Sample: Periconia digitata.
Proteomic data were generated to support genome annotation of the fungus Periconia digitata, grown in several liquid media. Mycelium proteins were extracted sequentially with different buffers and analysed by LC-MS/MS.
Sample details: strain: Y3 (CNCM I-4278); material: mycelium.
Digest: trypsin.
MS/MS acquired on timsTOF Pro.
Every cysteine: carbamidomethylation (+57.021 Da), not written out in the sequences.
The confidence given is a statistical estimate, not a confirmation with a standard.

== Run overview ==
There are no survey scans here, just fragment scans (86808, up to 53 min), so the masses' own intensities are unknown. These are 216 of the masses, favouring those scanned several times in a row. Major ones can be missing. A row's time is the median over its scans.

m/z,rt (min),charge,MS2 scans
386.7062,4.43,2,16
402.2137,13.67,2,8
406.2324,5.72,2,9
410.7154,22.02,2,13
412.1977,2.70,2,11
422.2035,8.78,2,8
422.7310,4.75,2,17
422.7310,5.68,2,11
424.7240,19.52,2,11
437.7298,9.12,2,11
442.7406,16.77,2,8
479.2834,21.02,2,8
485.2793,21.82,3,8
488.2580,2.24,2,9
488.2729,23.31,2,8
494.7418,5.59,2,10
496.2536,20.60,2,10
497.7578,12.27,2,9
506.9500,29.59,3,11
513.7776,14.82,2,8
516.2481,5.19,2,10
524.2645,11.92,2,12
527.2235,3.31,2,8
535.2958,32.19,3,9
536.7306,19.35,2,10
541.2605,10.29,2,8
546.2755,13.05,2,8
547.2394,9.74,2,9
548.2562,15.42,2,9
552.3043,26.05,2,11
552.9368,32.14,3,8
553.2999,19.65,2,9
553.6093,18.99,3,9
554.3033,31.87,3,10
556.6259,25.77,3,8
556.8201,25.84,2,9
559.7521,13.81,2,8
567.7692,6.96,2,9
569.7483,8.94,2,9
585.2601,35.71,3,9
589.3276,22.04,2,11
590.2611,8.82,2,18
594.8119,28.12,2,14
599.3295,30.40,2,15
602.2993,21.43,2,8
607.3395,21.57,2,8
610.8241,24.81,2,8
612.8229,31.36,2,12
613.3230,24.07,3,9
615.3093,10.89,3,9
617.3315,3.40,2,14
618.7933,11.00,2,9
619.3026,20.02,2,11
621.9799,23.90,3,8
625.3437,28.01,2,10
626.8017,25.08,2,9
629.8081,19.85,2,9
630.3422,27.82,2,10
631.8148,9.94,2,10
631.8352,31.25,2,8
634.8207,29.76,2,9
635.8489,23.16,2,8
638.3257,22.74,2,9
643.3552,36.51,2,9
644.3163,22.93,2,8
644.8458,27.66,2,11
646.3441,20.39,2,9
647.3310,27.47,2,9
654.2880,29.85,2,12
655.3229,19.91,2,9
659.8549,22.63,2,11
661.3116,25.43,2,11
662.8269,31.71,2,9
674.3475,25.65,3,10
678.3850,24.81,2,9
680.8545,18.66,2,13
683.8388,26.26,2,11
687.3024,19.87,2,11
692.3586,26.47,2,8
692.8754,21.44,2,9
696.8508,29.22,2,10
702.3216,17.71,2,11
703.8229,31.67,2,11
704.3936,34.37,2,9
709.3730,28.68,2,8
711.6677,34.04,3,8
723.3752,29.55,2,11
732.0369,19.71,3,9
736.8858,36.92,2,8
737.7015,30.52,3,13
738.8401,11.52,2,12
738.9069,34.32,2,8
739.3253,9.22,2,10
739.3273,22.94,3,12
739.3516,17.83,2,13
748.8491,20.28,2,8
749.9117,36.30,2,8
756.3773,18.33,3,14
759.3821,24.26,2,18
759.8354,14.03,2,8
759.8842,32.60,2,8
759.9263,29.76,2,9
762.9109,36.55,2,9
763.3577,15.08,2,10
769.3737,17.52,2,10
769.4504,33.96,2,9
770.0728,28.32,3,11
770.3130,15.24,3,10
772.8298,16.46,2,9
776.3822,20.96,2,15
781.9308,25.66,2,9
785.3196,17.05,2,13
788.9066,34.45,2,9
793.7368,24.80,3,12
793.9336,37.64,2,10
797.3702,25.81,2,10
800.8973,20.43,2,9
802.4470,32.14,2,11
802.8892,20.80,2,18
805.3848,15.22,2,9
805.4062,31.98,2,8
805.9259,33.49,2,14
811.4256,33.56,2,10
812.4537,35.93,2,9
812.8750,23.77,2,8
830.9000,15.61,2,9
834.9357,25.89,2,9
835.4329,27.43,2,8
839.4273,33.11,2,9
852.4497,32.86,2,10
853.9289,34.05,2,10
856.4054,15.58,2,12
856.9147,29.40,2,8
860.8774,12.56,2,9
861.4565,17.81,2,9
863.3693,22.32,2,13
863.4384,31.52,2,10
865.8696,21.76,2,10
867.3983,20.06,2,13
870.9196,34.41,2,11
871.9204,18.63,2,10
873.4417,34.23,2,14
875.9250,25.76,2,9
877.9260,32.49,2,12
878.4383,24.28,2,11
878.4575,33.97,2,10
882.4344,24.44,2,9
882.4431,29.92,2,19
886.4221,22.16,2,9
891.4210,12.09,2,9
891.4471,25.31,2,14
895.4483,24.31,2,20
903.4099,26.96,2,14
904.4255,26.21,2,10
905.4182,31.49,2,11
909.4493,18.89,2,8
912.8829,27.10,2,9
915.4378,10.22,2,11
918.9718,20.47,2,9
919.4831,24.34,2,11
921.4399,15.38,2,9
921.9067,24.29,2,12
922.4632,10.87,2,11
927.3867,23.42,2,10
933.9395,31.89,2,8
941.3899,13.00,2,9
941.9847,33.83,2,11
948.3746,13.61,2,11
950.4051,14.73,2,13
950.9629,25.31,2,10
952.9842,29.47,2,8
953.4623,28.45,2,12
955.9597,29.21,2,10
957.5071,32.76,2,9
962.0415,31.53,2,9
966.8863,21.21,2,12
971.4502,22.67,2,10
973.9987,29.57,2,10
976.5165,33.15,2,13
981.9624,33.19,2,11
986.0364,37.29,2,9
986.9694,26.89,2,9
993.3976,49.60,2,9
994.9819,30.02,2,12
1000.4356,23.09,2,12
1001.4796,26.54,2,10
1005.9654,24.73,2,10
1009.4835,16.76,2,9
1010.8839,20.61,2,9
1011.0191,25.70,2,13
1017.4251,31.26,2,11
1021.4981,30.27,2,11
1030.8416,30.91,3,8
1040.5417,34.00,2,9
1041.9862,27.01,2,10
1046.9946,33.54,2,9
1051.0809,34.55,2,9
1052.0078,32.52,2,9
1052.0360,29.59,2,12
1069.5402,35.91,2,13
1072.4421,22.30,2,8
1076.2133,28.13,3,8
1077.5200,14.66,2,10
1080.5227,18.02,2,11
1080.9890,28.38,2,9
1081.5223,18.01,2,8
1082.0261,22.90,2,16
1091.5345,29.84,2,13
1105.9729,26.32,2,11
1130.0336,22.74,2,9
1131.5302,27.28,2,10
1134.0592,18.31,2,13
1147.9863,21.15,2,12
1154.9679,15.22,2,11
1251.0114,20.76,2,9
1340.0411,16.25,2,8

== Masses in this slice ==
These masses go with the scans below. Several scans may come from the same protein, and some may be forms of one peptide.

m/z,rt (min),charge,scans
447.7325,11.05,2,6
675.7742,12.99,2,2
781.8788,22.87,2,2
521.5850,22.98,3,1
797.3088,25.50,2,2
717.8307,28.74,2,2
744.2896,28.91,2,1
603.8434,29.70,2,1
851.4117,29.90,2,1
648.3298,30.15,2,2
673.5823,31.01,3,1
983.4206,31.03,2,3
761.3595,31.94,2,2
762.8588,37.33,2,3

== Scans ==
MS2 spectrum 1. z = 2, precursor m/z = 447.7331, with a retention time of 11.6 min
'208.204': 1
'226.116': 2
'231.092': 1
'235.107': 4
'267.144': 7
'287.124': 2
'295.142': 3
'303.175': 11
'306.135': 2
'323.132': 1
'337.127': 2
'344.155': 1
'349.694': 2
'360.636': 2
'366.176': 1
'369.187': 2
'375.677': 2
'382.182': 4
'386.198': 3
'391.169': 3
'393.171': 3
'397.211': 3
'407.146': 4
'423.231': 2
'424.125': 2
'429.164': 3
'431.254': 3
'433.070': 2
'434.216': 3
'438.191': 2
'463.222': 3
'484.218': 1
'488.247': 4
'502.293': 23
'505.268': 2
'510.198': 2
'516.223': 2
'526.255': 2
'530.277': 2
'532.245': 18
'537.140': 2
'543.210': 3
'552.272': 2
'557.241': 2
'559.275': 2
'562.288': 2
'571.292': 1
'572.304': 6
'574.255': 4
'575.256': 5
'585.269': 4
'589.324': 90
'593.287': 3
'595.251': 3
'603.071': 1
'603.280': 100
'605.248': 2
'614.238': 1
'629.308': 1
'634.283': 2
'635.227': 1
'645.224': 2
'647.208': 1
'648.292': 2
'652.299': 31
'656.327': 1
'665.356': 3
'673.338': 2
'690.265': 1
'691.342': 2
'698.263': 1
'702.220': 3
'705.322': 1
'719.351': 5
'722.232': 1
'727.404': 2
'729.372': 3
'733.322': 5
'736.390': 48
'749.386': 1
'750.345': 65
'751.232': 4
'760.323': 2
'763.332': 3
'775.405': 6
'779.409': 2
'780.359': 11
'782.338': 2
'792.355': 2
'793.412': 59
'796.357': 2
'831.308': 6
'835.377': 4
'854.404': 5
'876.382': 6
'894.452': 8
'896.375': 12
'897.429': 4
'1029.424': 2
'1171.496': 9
Labelled peaks:
m/z 431.254: y4
m/z 502.293: y5
m/z 589.324: y6
m/z 736.390: y7
m/z 793.412: y8
m/z 397.211: y8^2
m/z 393.171: b4
m/z 691.342: b7
m/z 572.304: y6-NH3
m/z 775.405: y8-H2O
m/z 574.255: b6-H2O
m/z 894.452: parent
m/z 386.198: int(SAQV)
Call: TGFSAQVGK (confident, 99%)
Protein: Translation initiation factor IF2/IF5 domain-containing protein (PDIGIT_LOCUS6869, A0A9W4UD54)

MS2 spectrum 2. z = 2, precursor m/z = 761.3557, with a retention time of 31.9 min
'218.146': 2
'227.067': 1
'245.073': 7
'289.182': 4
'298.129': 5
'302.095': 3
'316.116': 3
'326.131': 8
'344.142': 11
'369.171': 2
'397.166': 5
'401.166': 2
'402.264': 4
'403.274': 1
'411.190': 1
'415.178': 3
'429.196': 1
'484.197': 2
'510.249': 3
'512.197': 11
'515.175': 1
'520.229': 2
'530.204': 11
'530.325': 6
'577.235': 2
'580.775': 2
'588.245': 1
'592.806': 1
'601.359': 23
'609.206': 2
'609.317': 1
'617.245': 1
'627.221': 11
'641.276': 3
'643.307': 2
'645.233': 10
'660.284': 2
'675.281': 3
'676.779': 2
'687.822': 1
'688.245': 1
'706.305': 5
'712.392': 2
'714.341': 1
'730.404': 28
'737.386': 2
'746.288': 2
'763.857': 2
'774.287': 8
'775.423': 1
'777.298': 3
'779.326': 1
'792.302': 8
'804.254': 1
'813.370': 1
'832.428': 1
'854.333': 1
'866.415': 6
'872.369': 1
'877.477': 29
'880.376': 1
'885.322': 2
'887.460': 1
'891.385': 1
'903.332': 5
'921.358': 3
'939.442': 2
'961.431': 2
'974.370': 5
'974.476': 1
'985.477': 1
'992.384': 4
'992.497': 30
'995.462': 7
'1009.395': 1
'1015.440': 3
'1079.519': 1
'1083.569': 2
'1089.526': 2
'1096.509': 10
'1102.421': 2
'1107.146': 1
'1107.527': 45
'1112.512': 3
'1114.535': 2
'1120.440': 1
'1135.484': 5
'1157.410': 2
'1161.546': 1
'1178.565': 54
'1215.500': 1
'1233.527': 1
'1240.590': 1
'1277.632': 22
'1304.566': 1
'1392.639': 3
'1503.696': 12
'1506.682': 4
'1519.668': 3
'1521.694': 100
Labelled peaks:
m/z 218.146: y2
m/z 289.182: y3
m/z 402.264: y4
m/z 530.325: y5
m/z 601.359: y6
m/z 730.404: y7
m/z 877.477: y8
m/z 992.497: y9
m/z 1107.527: y10
m/z 1178.565: y11
m/z 1277.632: y12
m/z 1392.639: y13
m/z 245.073: b2
m/z 344.142: b3
m/z 415.178: b4
m/z 530.204: b5
m/z 645.233: b6
m/z 792.302: b7
m/z 921.358: b8
m/z 992.384: b9
m/z 1120.440: b10
m/z 1233.527: b11
m/z 1304.566: b12
m/z 712.392: y7-H2O
m/z 974.476: y9-H2O
m/z 1089.526: y10-H2O
m/z 1161.546: y11-NH3
m/z 580.775: y11-H2O^2
m/z 687.822: y13-H2O^2
m/z 227.067: b2-H2O
m/z 326.131: b3-H2O
m/z 397.166: b4-H2O
m/z 512.197: b5-H2O
m/z 627.221: b6-H2O
m/z 774.287: b7-H2O
m/z 903.332: b8-H2O
m/z 974.370: b9-H2O
m/z 1102.421: b10-H2O
m/z 1215.500: b11-H2O
m/z 1521.694: parent
m/z 302.095: int(ADD)
m/z 401.166: int(DVAD)
Call: EDVADDFEAQLAAK (confident, 99%)
Protein: Translation initiation factor IF2/IF5 domain-containing protein (PDIGIT_LOCUS6869, A0A9W4UD54)

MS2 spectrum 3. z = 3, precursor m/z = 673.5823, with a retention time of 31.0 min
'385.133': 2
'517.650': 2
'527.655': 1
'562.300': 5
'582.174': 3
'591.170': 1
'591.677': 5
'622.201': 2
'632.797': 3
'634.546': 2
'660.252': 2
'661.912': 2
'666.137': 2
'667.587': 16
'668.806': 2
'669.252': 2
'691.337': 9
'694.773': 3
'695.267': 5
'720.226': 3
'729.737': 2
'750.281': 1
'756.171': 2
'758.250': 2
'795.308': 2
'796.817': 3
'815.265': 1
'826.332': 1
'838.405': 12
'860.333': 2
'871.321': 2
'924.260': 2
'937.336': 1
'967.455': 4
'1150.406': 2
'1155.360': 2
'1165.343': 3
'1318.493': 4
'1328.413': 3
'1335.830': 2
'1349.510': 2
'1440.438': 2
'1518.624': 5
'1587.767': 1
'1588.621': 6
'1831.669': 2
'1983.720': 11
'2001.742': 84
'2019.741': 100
Labelled peaks:
m/z 562.300: y5
m/z 691.337: y6
m/z 838.405: y7
m/z 967.455: y8
m/z 632.797: y11^2
m/z 1588.621: y14
m/z 1328.413: b12
m/z 750.281: y13-H2O^2
m/z 667.587: parent-H2O^3
Call: EGDEAEAPAEEFEGNMLK plus an iron(III) ion in place of three protons (+52.911 Da), site not determined (tentative, 40%); else other (tentative, 60%)
Protein: Translation initiation factor IF2/IF5 domain-containing protein (PDIGIT_LOCUS6869, A0A9W4UD54), if the peptide is right

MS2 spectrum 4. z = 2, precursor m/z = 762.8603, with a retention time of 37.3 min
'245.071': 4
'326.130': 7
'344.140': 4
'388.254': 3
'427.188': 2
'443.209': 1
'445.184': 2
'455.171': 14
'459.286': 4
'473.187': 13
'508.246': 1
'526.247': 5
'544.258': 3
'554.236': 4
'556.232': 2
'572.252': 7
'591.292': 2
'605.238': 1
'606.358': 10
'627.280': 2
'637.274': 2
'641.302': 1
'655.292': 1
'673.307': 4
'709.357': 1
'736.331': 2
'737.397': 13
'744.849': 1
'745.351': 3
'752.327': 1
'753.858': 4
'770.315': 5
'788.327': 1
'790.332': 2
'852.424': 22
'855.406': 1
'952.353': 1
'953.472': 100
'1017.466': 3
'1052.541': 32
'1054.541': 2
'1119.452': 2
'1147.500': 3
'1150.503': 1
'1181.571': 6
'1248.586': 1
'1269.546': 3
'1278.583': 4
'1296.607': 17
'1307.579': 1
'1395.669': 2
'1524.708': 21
Labelled peaks:
m/z 388.254: y4
m/z 459.286: y5
m/z 606.358: y6
m/z 737.397: y7
m/z 852.424: y8
m/z 953.472: y9
m/z 1052.541: y10
m/z 1181.571: y11
m/z 591.292: y11^2
m/z 1296.607: y12
m/z 1395.669: y13
m/z 344.140: b3
m/z 473.187: b4
m/z 572.252: b5
m/z 673.307: b6
m/z 788.327: b7
m/z 1307.579: b12
m/z 1278.583: y12-H2O
m/z 326.130: b3-H2O
m/z 455.171: b4-H2O
m/z 554.236: b5-H2O
m/z 655.292: b6-H2O
m/z 770.315: b7-H2O
m/z 1119.452: b10-H2O
m/z 544.258: a5
m/z 753.858: parent-H2O^2
m/z 1524.708: parent
m/z 443.209: int(VDEV)
Call: EVDEVTDMFAGLAK (confident, 99%)
Protein: Translation initiation factor IF2/IF5 domain-containing protein (PDIGIT_LOCUS6869, A0A9W4UD54)

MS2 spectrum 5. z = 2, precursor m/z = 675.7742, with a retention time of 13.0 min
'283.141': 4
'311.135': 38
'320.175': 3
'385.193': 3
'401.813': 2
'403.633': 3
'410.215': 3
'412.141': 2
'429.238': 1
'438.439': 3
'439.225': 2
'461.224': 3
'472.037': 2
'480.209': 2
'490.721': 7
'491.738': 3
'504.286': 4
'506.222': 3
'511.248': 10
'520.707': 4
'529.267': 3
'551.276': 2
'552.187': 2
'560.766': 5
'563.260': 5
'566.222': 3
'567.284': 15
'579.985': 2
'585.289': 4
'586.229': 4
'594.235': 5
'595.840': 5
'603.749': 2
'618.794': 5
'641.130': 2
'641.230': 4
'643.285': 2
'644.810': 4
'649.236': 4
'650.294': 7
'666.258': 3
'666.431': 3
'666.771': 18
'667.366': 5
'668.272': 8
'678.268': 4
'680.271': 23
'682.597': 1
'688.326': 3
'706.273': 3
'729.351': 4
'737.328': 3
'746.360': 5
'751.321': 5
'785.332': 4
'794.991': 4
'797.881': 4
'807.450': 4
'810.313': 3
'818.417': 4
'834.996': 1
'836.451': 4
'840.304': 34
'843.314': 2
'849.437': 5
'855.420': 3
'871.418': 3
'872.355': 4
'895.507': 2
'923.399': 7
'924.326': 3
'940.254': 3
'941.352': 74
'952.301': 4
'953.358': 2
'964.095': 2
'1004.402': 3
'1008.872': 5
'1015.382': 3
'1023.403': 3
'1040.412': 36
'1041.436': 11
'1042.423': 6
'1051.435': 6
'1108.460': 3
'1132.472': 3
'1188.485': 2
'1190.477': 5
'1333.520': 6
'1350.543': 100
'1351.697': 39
Labelled peaks:
m/z 566.222: y5
m/z 680.271: y6
m/z 840.304: y7
m/z 941.352: y8
m/z 1040.412: y9
m/z 520.707: y9^2
m/z 594.235: y10^2
m/z 311.135: b2
m/z 410.215: b3
m/z 511.248: b4
m/z 785.332: b6
m/z 872.355: b7
m/z 412.141: y7-NH3^2
m/z 924.326: y8-NH3
m/z 1023.403: y9-NH3
m/z 1015.382: b8-NH3
m/z 283.141: a2
m/z 666.771: parent-H2O^2
m/z 1350.543: parent
Call: YFVTCNSCGSR (confident, 99%)
Protein: Translation initiation factor IF2/IF5 domain-containing protein (PDIGIT_LOCUS6869, A0A9W4UD54)

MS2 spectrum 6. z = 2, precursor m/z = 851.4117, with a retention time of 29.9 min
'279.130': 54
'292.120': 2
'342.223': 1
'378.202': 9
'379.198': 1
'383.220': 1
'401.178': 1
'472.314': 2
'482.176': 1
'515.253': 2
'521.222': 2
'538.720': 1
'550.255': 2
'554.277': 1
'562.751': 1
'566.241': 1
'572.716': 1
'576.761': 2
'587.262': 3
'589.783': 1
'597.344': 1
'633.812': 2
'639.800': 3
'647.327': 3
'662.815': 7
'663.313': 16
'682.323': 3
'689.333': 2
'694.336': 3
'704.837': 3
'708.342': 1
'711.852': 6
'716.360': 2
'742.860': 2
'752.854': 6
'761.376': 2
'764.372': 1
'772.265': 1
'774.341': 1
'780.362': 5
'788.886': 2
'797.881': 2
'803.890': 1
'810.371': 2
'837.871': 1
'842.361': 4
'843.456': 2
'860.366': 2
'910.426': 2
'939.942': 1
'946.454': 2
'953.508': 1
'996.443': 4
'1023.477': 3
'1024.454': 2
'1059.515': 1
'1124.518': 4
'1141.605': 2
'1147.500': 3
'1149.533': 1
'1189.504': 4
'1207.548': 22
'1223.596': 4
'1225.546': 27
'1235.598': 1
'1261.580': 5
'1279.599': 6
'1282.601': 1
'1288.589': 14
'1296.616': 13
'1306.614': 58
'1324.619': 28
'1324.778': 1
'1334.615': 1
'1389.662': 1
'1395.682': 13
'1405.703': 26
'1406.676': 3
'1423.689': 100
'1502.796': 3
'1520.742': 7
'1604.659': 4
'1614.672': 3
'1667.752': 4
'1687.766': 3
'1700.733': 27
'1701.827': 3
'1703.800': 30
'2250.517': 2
Labelled peaks:
m/z 279.130: y2
m/z 378.202: y3
m/z 1059.515: y9
m/z 515.253: b5
m/z 780.362: b7
m/z 1023.477: b9
m/z 1124.518: b10
m/z 562.751: b10^2
m/z 1225.546: b11
m/z 1324.619: b12
m/z 662.815: b12^2
m/z 1423.689: b13
m/z 1520.742: b14
m/z 1207.548: b11-H2O
m/z 1306.614: b12-H2O
m/z 1405.703: b13-H2O
m/z 1406.676: b13-NH3
Call: GTGIWQHENTTVVPY (confident, 99%)
Protein: Translation initiation factor IF2/IF5 domain-containing protein (PDIGIT_LOCUS6869, A0A9W4UD54)

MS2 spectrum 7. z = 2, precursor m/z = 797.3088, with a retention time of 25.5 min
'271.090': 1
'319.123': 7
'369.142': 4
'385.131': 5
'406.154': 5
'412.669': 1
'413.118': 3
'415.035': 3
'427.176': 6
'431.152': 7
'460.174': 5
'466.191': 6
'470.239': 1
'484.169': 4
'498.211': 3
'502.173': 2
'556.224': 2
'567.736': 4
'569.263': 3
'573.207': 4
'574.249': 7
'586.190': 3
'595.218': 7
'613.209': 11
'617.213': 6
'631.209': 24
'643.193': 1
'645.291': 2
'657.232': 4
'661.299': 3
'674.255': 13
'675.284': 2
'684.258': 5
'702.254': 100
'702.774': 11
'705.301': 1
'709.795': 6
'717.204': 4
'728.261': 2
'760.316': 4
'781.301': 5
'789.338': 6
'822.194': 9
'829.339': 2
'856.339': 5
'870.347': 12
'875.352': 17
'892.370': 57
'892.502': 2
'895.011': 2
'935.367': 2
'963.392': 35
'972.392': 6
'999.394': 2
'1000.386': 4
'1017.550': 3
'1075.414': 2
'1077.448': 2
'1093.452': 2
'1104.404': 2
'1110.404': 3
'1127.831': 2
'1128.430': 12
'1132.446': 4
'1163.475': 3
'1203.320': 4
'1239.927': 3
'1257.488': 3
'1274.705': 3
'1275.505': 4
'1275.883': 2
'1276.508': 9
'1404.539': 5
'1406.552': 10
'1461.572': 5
Labelled peaks:
m/z 319.123: y3
m/z 466.191: y4
m/z 892.370: y8
m/z 963.392: y9
m/z 1163.475: y11
m/z 502.173: b5
m/z 631.209: b6
m/z 702.254: b7
m/z 870.347: b9
m/z 999.394: b10
m/z 1128.430: b11
m/z 1275.505: b12
m/z 1404.539: b13
m/z 1461.572: b14
m/z 875.352: y8-NH3
m/z 1075.414: y10-NH3
m/z 484.169: b5-H2O
m/z 613.209: b6-H2O
m/z 684.258: b7-H2O
m/z 781.301: b8-H2O
m/z 1110.404: b11-H2O
m/z 1257.488: b12-H2O
m/z 674.255: a7
m/z 574.249: int(PAEEF)
Call: EGDEAEAPAEEFEGN (confident, 99%)
Protein: Translation initiation factor IF2/IF5 domain-containing protein (PDIGIT_LOCUS6869, A0A9W4UD54)

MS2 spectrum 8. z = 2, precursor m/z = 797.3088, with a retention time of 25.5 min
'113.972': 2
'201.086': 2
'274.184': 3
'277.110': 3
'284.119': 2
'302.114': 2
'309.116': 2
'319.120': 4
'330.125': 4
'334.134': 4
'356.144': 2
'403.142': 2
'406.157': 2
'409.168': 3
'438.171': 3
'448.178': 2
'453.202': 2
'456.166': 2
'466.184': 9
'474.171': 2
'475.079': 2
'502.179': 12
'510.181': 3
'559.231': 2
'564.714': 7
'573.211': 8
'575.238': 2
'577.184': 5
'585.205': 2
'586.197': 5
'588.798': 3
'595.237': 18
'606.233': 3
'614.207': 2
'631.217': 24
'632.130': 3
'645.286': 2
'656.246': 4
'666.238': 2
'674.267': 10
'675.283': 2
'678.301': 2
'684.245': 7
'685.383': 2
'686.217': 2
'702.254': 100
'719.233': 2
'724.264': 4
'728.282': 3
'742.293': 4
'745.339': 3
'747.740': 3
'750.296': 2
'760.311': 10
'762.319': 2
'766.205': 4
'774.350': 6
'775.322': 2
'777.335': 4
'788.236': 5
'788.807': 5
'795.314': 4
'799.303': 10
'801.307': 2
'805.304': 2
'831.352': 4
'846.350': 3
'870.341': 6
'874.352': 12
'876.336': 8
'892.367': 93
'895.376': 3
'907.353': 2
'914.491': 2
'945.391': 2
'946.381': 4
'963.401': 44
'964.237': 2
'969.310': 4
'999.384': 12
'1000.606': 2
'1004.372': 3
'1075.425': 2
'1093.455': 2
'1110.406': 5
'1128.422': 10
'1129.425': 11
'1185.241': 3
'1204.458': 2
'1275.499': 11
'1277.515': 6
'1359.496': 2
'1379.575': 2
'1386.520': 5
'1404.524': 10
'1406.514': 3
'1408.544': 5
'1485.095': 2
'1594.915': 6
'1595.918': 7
Same precursor as scan 7 and at about the same time. Recurring here: scan 7's b10, b11, b12, b13, y3, y4, y8 and y9.
Labelled peaks:
m/z 319.120: y3
m/z 466.184: y4
m/z 595.237: y5
m/z 724.264: y6
m/z 795.314: y7
m/z 892.367: y8
m/z 963.401: y9
m/z 502.179: b5
m/z 631.217: b6
m/z 702.254: b7
m/z 799.303: b8
m/z 870.341: b9
m/z 999.384: b10
m/z 1128.422: b11
m/z 1275.499: b12
m/z 1404.524: b13
m/z 448.178: y4-H2O
m/z 874.352: y8-H2O
m/z 945.391: y9-H2O
m/z 946.381: y9-NH3
m/z 1075.425: y10-NH3
m/z 684.245: b7-H2O
m/z 1110.406: b11-H2O
m/z 1386.520: b13-H2O
m/z 788.807: parent-NH3^2
m/z 201.086: int(EA)
m/z 330.125: int(EAE)
m/z 406.157: int(EEF)
m/z 1129.425: b11 M+1
Call: EGDEAEAPAEEFEGN (confident, 98%)
Protein: Translation initiation factor IF2/IF5 domain-containing protein (PDIGIT_LOCUS6869, A0A9W4UD54)

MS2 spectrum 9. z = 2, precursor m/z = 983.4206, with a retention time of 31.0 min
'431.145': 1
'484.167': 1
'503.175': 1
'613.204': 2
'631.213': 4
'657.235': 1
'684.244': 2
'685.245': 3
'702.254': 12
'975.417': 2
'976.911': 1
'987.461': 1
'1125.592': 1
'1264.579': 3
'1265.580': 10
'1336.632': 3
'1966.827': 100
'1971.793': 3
Against scan 7, this peptide measures about 372.22 Da heavier. Shared peaks include that scan's b6 and b7. Moved by the same mass: scan 7's y8 to 1264.579 (y11 here).
Labelled peaks:
m/z 1264.579: y11
m/z 431.145: b4
m/z 631.213: b6
m/z 702.254: b7
m/z 484.167: b5-H2O
m/z 613.204: b6-H2O
m/z 684.244: b7-H2O
Call: EGDEAEAPAEEFEGNMLK (tentative, 60%); else other (tentative, 40%)
Protein: Translation initiation factor IF2/IF5 domain-containing protein (PDIGIT_LOCUS6869, A0A9W4UD54), if the peptide is right

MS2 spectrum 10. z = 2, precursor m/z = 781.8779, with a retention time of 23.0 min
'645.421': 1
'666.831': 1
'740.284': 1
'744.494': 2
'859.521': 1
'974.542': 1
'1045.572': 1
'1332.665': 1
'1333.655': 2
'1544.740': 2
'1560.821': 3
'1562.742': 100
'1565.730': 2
Labelled peaks:
m/z 645.421: y6
m/z 744.494: y7
m/z 859.521: y8
m/z 974.542: y9
m/z 1045.572: y10
m/z 1332.665: y13
m/z 666.831: y13^2
m/z 1562.742: parent
Call: TEGDDADDVLSGLKK (fairly confident, 90%)
Protein: Translation initiation factor IF2/IF5 domain-containing protein (PDIGIT_LOCUS6869, A0A9W4UD54)

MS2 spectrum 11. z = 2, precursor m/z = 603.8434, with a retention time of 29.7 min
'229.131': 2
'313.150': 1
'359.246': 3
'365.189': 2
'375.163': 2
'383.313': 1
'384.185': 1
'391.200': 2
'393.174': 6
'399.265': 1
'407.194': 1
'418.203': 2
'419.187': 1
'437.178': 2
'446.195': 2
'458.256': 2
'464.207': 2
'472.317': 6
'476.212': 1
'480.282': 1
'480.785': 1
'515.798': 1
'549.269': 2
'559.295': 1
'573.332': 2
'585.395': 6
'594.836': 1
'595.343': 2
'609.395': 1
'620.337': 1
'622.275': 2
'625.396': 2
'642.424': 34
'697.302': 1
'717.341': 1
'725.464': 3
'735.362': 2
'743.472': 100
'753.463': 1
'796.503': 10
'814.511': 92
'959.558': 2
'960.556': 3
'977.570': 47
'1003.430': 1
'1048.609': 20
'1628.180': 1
Labelled peaks:
m/z 743.472: y6
m/z 814.511: y7
m/z 1048.609: y9
m/z 393.174: b4
m/z 464.207: b5
m/z 515.798: y9-H2O^2
m/z 375.163: b4-H2O
m/z 446.195: b5-H2O
m/z 594.836: parent-H2O^2
m/z 595.343: parent-H2O^2 M+1
Call: TGFSAQVGKRR (doubtful, 35%); else other (leaning, 65%)
Protein: Translation initiation factor IF2/IF5 domain-containing protein (PDIGIT_LOCUS6869, A0A9W4UD54), if the peptide is right

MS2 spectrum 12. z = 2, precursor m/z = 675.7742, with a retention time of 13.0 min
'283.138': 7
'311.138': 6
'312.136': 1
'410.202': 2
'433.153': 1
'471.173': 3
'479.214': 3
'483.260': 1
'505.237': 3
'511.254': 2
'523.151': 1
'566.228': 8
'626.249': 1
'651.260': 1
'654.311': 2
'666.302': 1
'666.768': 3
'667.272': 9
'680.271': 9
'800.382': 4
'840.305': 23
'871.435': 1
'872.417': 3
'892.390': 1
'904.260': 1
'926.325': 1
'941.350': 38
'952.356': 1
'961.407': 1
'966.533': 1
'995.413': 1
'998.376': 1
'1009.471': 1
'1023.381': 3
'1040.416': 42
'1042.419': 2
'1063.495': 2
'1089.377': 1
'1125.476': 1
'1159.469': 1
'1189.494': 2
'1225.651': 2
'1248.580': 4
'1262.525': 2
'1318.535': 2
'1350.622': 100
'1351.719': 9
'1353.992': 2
Same precursor as scan 5 and at about the same time. Shared peaks include scan 5's b2, b4, y5, y6, y7, y8 and y9.
Labelled peaks:
m/z 566.228: y5
m/z 680.271: y6
m/z 840.305: y7
m/z 941.350: y8
m/z 471.173: y8^2
m/z 1040.416: y9
m/z 311.138: b2
m/z 410.202: b3
m/z 511.254: b4
m/z 1023.381: y9-NH3
m/z 283.138: a2
m/z 483.260: a4
m/z 666.768: parent-H2O^2
m/z 667.272: parent-NH3^2
Call: YFVTCNSCGSR (confident, 99%)
Protein: Translation initiation factor IF2/IF5 domain-containing protein (PDIGIT_LOCUS6869, A0A9W4UD54)

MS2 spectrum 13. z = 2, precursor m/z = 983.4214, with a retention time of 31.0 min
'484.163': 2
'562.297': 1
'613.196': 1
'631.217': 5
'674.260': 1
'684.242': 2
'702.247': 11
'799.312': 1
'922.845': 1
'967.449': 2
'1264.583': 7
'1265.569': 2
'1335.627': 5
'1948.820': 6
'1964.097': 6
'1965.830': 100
Compared with scan 7, the neutral mass is about 372.23 Da heavier. Shared peaks include scan 7's b6 and b7. Moved by the same mass: that scan's y8 to 1264.583 (y11 here), y9 to 1335.627 (y12 here).
Labelled peaks:
m/z 562.297: y5
m/z 967.449: y8
m/z 1264.583: y11
m/z 1335.627: y12
m/z 631.217: b6
m/z 702.247: b7
m/z 799.312: b8
m/z 484.163: b5-H2O
m/z 613.196: b6-H2O
m/z 684.242: b7-H2O
m/z 674.260: a7
m/z 1965.830: parent
Call: EGDEAEAPAEEFEGNMLK (fairly confident, 90%)
Protein: Translation initiation factor IF2/IF5 domain-containing protein (PDIGIT_LOCUS6869, A0A9W4UD54)

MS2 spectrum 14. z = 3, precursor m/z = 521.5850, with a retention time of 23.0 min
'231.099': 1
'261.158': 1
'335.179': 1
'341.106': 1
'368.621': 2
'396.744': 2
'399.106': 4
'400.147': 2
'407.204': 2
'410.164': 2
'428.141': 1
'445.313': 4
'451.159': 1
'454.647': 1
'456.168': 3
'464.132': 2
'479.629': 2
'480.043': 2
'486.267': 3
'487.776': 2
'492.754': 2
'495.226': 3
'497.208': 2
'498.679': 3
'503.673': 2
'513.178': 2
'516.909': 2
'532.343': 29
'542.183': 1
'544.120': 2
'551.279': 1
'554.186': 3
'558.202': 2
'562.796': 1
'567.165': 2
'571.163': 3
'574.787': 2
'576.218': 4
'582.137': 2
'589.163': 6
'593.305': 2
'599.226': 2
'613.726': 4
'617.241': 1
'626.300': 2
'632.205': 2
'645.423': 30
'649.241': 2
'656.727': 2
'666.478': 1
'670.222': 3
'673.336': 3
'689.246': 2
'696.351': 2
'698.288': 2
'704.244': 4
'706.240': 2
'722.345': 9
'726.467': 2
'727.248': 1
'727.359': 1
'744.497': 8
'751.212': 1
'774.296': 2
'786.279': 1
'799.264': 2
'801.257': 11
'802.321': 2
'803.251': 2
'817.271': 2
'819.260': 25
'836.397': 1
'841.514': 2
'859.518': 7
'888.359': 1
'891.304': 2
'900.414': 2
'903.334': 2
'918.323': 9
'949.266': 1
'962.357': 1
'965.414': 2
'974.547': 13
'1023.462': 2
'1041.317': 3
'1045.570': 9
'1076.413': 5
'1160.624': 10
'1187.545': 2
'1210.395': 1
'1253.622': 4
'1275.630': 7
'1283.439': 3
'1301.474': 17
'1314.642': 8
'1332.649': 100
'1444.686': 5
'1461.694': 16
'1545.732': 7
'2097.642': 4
The same neutral mass as scan 10, in a different charge state and at about the same time. Recurring here: that scan's y6, y7, y8, y9, y10 and y13.
Labelled peaks:
m/z 445.313: y4
m/z 532.343: y5
m/z 645.423: y6
m/z 744.497: y7
m/z 859.518: y8
m/z 974.547: y9
m/z 487.776: y9^2
m/z 1045.570: y10
m/z 1160.624: y11
m/z 1275.630: y12
m/z 1332.649: y13
m/z 1461.694: y14
m/z 231.099: b2
m/z 704.244: b7
m/z 819.260: b8
m/z 918.323: b9
m/z 841.514: y8-H2O
m/z 1314.642: y13-H2O
m/z 1444.686: y14-NH3
m/z 722.345: y14-H2O^2
m/z 801.257: b8-H2O
Call: TEGDDADDVLSGLKK (confident, 99%)
Protein: Translation initiation factor IF2/IF5 domain-containing protein (PDIGIT_LOCUS6869, A0A9W4UD54)

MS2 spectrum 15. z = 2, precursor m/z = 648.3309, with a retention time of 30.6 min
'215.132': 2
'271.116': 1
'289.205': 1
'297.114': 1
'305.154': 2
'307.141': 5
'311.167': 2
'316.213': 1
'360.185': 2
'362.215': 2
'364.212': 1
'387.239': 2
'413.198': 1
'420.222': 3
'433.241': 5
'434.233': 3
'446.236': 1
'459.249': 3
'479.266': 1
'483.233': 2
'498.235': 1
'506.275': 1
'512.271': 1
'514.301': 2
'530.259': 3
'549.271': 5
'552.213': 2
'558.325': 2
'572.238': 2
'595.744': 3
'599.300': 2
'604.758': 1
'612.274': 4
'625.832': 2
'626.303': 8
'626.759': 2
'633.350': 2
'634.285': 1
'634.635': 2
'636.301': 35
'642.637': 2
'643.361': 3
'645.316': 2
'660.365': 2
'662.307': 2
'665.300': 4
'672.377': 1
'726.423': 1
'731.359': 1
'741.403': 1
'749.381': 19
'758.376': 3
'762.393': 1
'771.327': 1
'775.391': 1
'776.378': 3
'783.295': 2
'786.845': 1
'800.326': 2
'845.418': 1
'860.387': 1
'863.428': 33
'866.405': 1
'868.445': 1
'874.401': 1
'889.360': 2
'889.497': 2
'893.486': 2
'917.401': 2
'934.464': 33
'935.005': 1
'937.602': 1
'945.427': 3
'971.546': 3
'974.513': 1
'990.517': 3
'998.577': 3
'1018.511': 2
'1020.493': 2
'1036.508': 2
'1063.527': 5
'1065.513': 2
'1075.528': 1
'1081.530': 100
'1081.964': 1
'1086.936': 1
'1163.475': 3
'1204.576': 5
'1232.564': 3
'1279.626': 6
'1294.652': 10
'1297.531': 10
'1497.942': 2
Labelled peaks:
m/z 307.141: y2
m/z 420.222: y3
m/z 549.271: y4
m/z 636.301: y5
m/z 749.381: y6
m/z 863.428: y7
m/z 934.464: y8
m/z 1081.530: y9
m/z 433.241: b4
m/z 660.365: b6
m/z 731.359: y6-H2O
m/z 845.418: y7-H2O
m/z 1063.527: y9-H2O
m/z 530.259: b5-NH3
m/z 446.236: int(IFAN)
Call: TIFANISEICK (confident, 99%)
Protein: Translation initiation factor IF2/IF5 domain-containing protein (PDIGIT_LOCUS6869, A0A9W4UD54)

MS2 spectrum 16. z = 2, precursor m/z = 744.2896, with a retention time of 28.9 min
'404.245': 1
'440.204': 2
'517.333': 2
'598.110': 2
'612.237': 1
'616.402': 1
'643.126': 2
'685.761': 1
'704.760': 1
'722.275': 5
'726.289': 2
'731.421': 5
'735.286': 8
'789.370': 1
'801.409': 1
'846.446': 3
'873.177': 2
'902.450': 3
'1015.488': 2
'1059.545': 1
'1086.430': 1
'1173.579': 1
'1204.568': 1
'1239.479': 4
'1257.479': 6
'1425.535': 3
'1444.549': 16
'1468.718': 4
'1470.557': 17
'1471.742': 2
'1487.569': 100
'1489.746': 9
Labelled peaks:
m/z 404.245: y4
m/z 517.333: y5
m/z 616.402: y6
m/z 731.421: y7
m/z 846.446: y8
m/z 1257.479: y12
m/z 1015.488: y10-NH3
m/z 1239.479: y12-H2O
m/z 735.286: parent-H2O^2
m/z 1487.569: parent
Call: TEGDDADDVLSGLK with an iron(III) ion in place of three protons (+52.911 Da) (unlocalised) (tentative, 40%); else other (tentative, 60%)
Protein: Translation initiation factor IF2/IF5 domain-containing protein (PDIGIT_LOCUS6869, A0A9W4UD54), if the peptide is right

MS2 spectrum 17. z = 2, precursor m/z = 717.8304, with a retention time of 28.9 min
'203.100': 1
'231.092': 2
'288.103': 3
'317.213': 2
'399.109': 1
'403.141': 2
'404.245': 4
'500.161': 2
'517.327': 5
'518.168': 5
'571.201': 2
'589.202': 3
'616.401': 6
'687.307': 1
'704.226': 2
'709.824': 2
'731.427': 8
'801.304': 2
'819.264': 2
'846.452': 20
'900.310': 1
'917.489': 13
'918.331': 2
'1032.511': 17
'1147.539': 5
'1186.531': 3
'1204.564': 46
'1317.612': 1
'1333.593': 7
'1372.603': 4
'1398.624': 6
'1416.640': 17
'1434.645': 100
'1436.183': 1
Against scan 14, the neutral mass is about 128.09 Da lighter. Shared peaks include scan 14's b2, b8 and b9. Moved by the same mass: scan 14's y6 to 517.327 (y5 here), y7 to 616.401 (y6 here), y8 to 731.427 (y7 here), y9 to 846.452 (y8 here), y10 to 917.489 (y9 here).
Labelled peaks:
m/z 317.213: y3
m/z 404.245: y4
m/z 517.327: y5
m/z 616.401: y6
m/z 731.427: y7
m/z 846.452: y8
m/z 917.489: y9
m/z 1032.511: y10
m/z 1147.539: y11
m/z 1204.564: y12
m/z 1333.593: y13
m/z 231.092: b2
m/z 403.141: b4
m/z 518.168: b5
m/z 589.202: b6
m/z 704.226: b7
m/z 819.264: b8
m/z 918.331: b9
m/z 1186.531: y12-H2O
m/z 500.161: b5-H2O
m/z 571.201: b6-H2O
m/z 900.310: b9-H2O
m/z 203.100: a2
m/z 1434.645: parent
Call: TEGDDADDVLSGLK (confident, 99%)
Protein: Translation initiation factor IF2/IF5 domain-containing protein (PDIGIT_LOCUS6869, A0A9W4UD54)

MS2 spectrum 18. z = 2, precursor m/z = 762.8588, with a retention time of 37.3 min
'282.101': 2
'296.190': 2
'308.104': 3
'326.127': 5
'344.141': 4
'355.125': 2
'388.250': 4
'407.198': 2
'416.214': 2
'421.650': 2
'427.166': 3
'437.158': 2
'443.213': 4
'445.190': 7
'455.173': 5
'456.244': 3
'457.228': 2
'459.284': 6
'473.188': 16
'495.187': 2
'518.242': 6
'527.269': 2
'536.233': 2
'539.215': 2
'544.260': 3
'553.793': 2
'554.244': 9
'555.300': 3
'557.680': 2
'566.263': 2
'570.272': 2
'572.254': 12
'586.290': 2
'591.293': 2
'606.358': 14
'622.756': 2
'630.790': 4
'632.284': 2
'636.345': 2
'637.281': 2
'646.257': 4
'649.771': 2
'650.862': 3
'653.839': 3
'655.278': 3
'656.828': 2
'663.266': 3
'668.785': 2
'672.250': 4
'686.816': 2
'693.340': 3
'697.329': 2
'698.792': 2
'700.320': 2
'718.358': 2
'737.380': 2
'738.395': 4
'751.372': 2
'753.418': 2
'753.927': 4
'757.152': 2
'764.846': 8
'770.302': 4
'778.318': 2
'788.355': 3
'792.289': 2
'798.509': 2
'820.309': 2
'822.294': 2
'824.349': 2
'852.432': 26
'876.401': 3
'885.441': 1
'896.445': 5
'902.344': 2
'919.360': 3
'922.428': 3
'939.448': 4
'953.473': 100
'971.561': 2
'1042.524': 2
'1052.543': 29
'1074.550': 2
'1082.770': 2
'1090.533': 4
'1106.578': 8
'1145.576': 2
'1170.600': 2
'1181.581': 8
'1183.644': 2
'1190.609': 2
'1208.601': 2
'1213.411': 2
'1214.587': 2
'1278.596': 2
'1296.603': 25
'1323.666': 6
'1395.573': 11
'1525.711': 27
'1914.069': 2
The same precursor as scan 4 and at about the same time. The peaks in common include that scan's y5, y6, y8, y9, y10, y11, y11^2 and y12.
Labelled peaks:
m/z 388.250: y4
m/z 459.284: y5
m/z 606.358: y6
m/z 852.432: y8
m/z 953.473: y9
m/z 1052.543: y10
m/z 1181.581: y11
m/z 591.293: y11^2
m/z 1296.603: y12
m/z 344.141: b3
m/z 473.188: b4
m/z 572.254: b5
m/z 919.360: b8
m/z 1278.596: y12-H2O
m/z 326.127: b3-H2O
m/z 455.173: b4-H2O
m/z 554.244: b5-H2O
m/z 655.278: b6-H2O
m/z 770.302: b7-H2O
m/z 445.190: a4
m/z 544.260: a5
m/z 443.213: int(VDEV)
m/z 495.187: int(TDMF)
Call: EVDEVTDMFAGLAK (confident, 99%)
Protein: Translation initiation factor IF2/IF5 domain-containing protein (PDIGIT_LOCUS6869, A0A9W4UD54)

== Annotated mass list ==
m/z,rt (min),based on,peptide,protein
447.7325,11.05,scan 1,TGFSAQVGK,Translation initiation factor IF2/IF5 domain-containing protein (A0A9W4UD54)
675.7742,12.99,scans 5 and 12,YFVTCNSCGSR,Translation initiation factor IF2/IF5 domain-containing protein (A0A9W4UD54)
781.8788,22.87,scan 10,TEGDDADDVLSGLKK,Translation initiation factor IF2/IF5 domain-containing protein (A0A9W4UD54)
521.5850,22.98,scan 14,TEGDDADDVLSGLKK,Translation initiation factor IF2/IF5 domain-containing protein (A0A9W4UD54)
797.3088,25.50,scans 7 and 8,EGDEAEAPAEEFEGN,Translation initiation factor IF2/IF5 domain-containing protein (A0A9W4UD54)
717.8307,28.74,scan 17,TEGDDADDVLSGLK,Translation initiation factor IF2/IF5 domain-containing protein (A0A9W4UD54)
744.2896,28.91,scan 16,"TEGDDADDVLSGLK and an iron(III) ion in place of three protons (+52.911 Da), position not fixed by the fragments (only a guess)","Translation initiation factor IF2/IF5 domain-containing protein (A0A9W4UD54), if the peptide is right"
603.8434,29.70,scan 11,TGFSAQVGKRR (only a guess),"Translation initiation factor IF2/IF5 domain-containing protein (A0A9W4UD54), if the peptide is right"
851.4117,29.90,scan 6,GTGIWQHENTTVVPY,Translation initiation factor IF2/IF5 domain-containing protein (A0A9W4UD54)
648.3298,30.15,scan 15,TIFANISEICK,Translation initiation factor IF2/IF5 domain-containing protein (A0A9W4UD54)
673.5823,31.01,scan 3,"EGDEAEAPAEEFEGNMLK and an iron(III) ion in place of three protons (+52.911 Da), position not fixed by the fragments (only a guess)","Translation initiation factor IF2/IF5 domain-containing protein (A0A9W4UD54), if the peptide is right"
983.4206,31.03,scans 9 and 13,EGDEAEAPAEEFEGNMLK,Translation initiation factor IF2/IF5 domain-containing protein (A0A9W4UD54)
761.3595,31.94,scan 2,EDVADDFEAQLAAK,Translation initiation factor IF2/IF5 domain-containing protein (A0A9W4UD54)
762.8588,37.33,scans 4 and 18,EVDEVTDMFAGLAK,Translation initiation factor IF2/IF5 domain-containing protein (A0A9W4UD54)

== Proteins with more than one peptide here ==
- Scans 1, 2, 4, 5, 6, 7, 8, 10, 12, 13, 14, 15, 17 and 18: 10 peptides of Translation initiation factor IF2/IF5 domain-containing protein (PDIGIT_LOCUS6869, A0A9W4UD54). These scans cover residues 49-62, 69-83, 92-105, 111-143, 184-194, 266-276 and 284-292 of its 298 residues. Scans 3, 9, 11 and 16 may belong here too.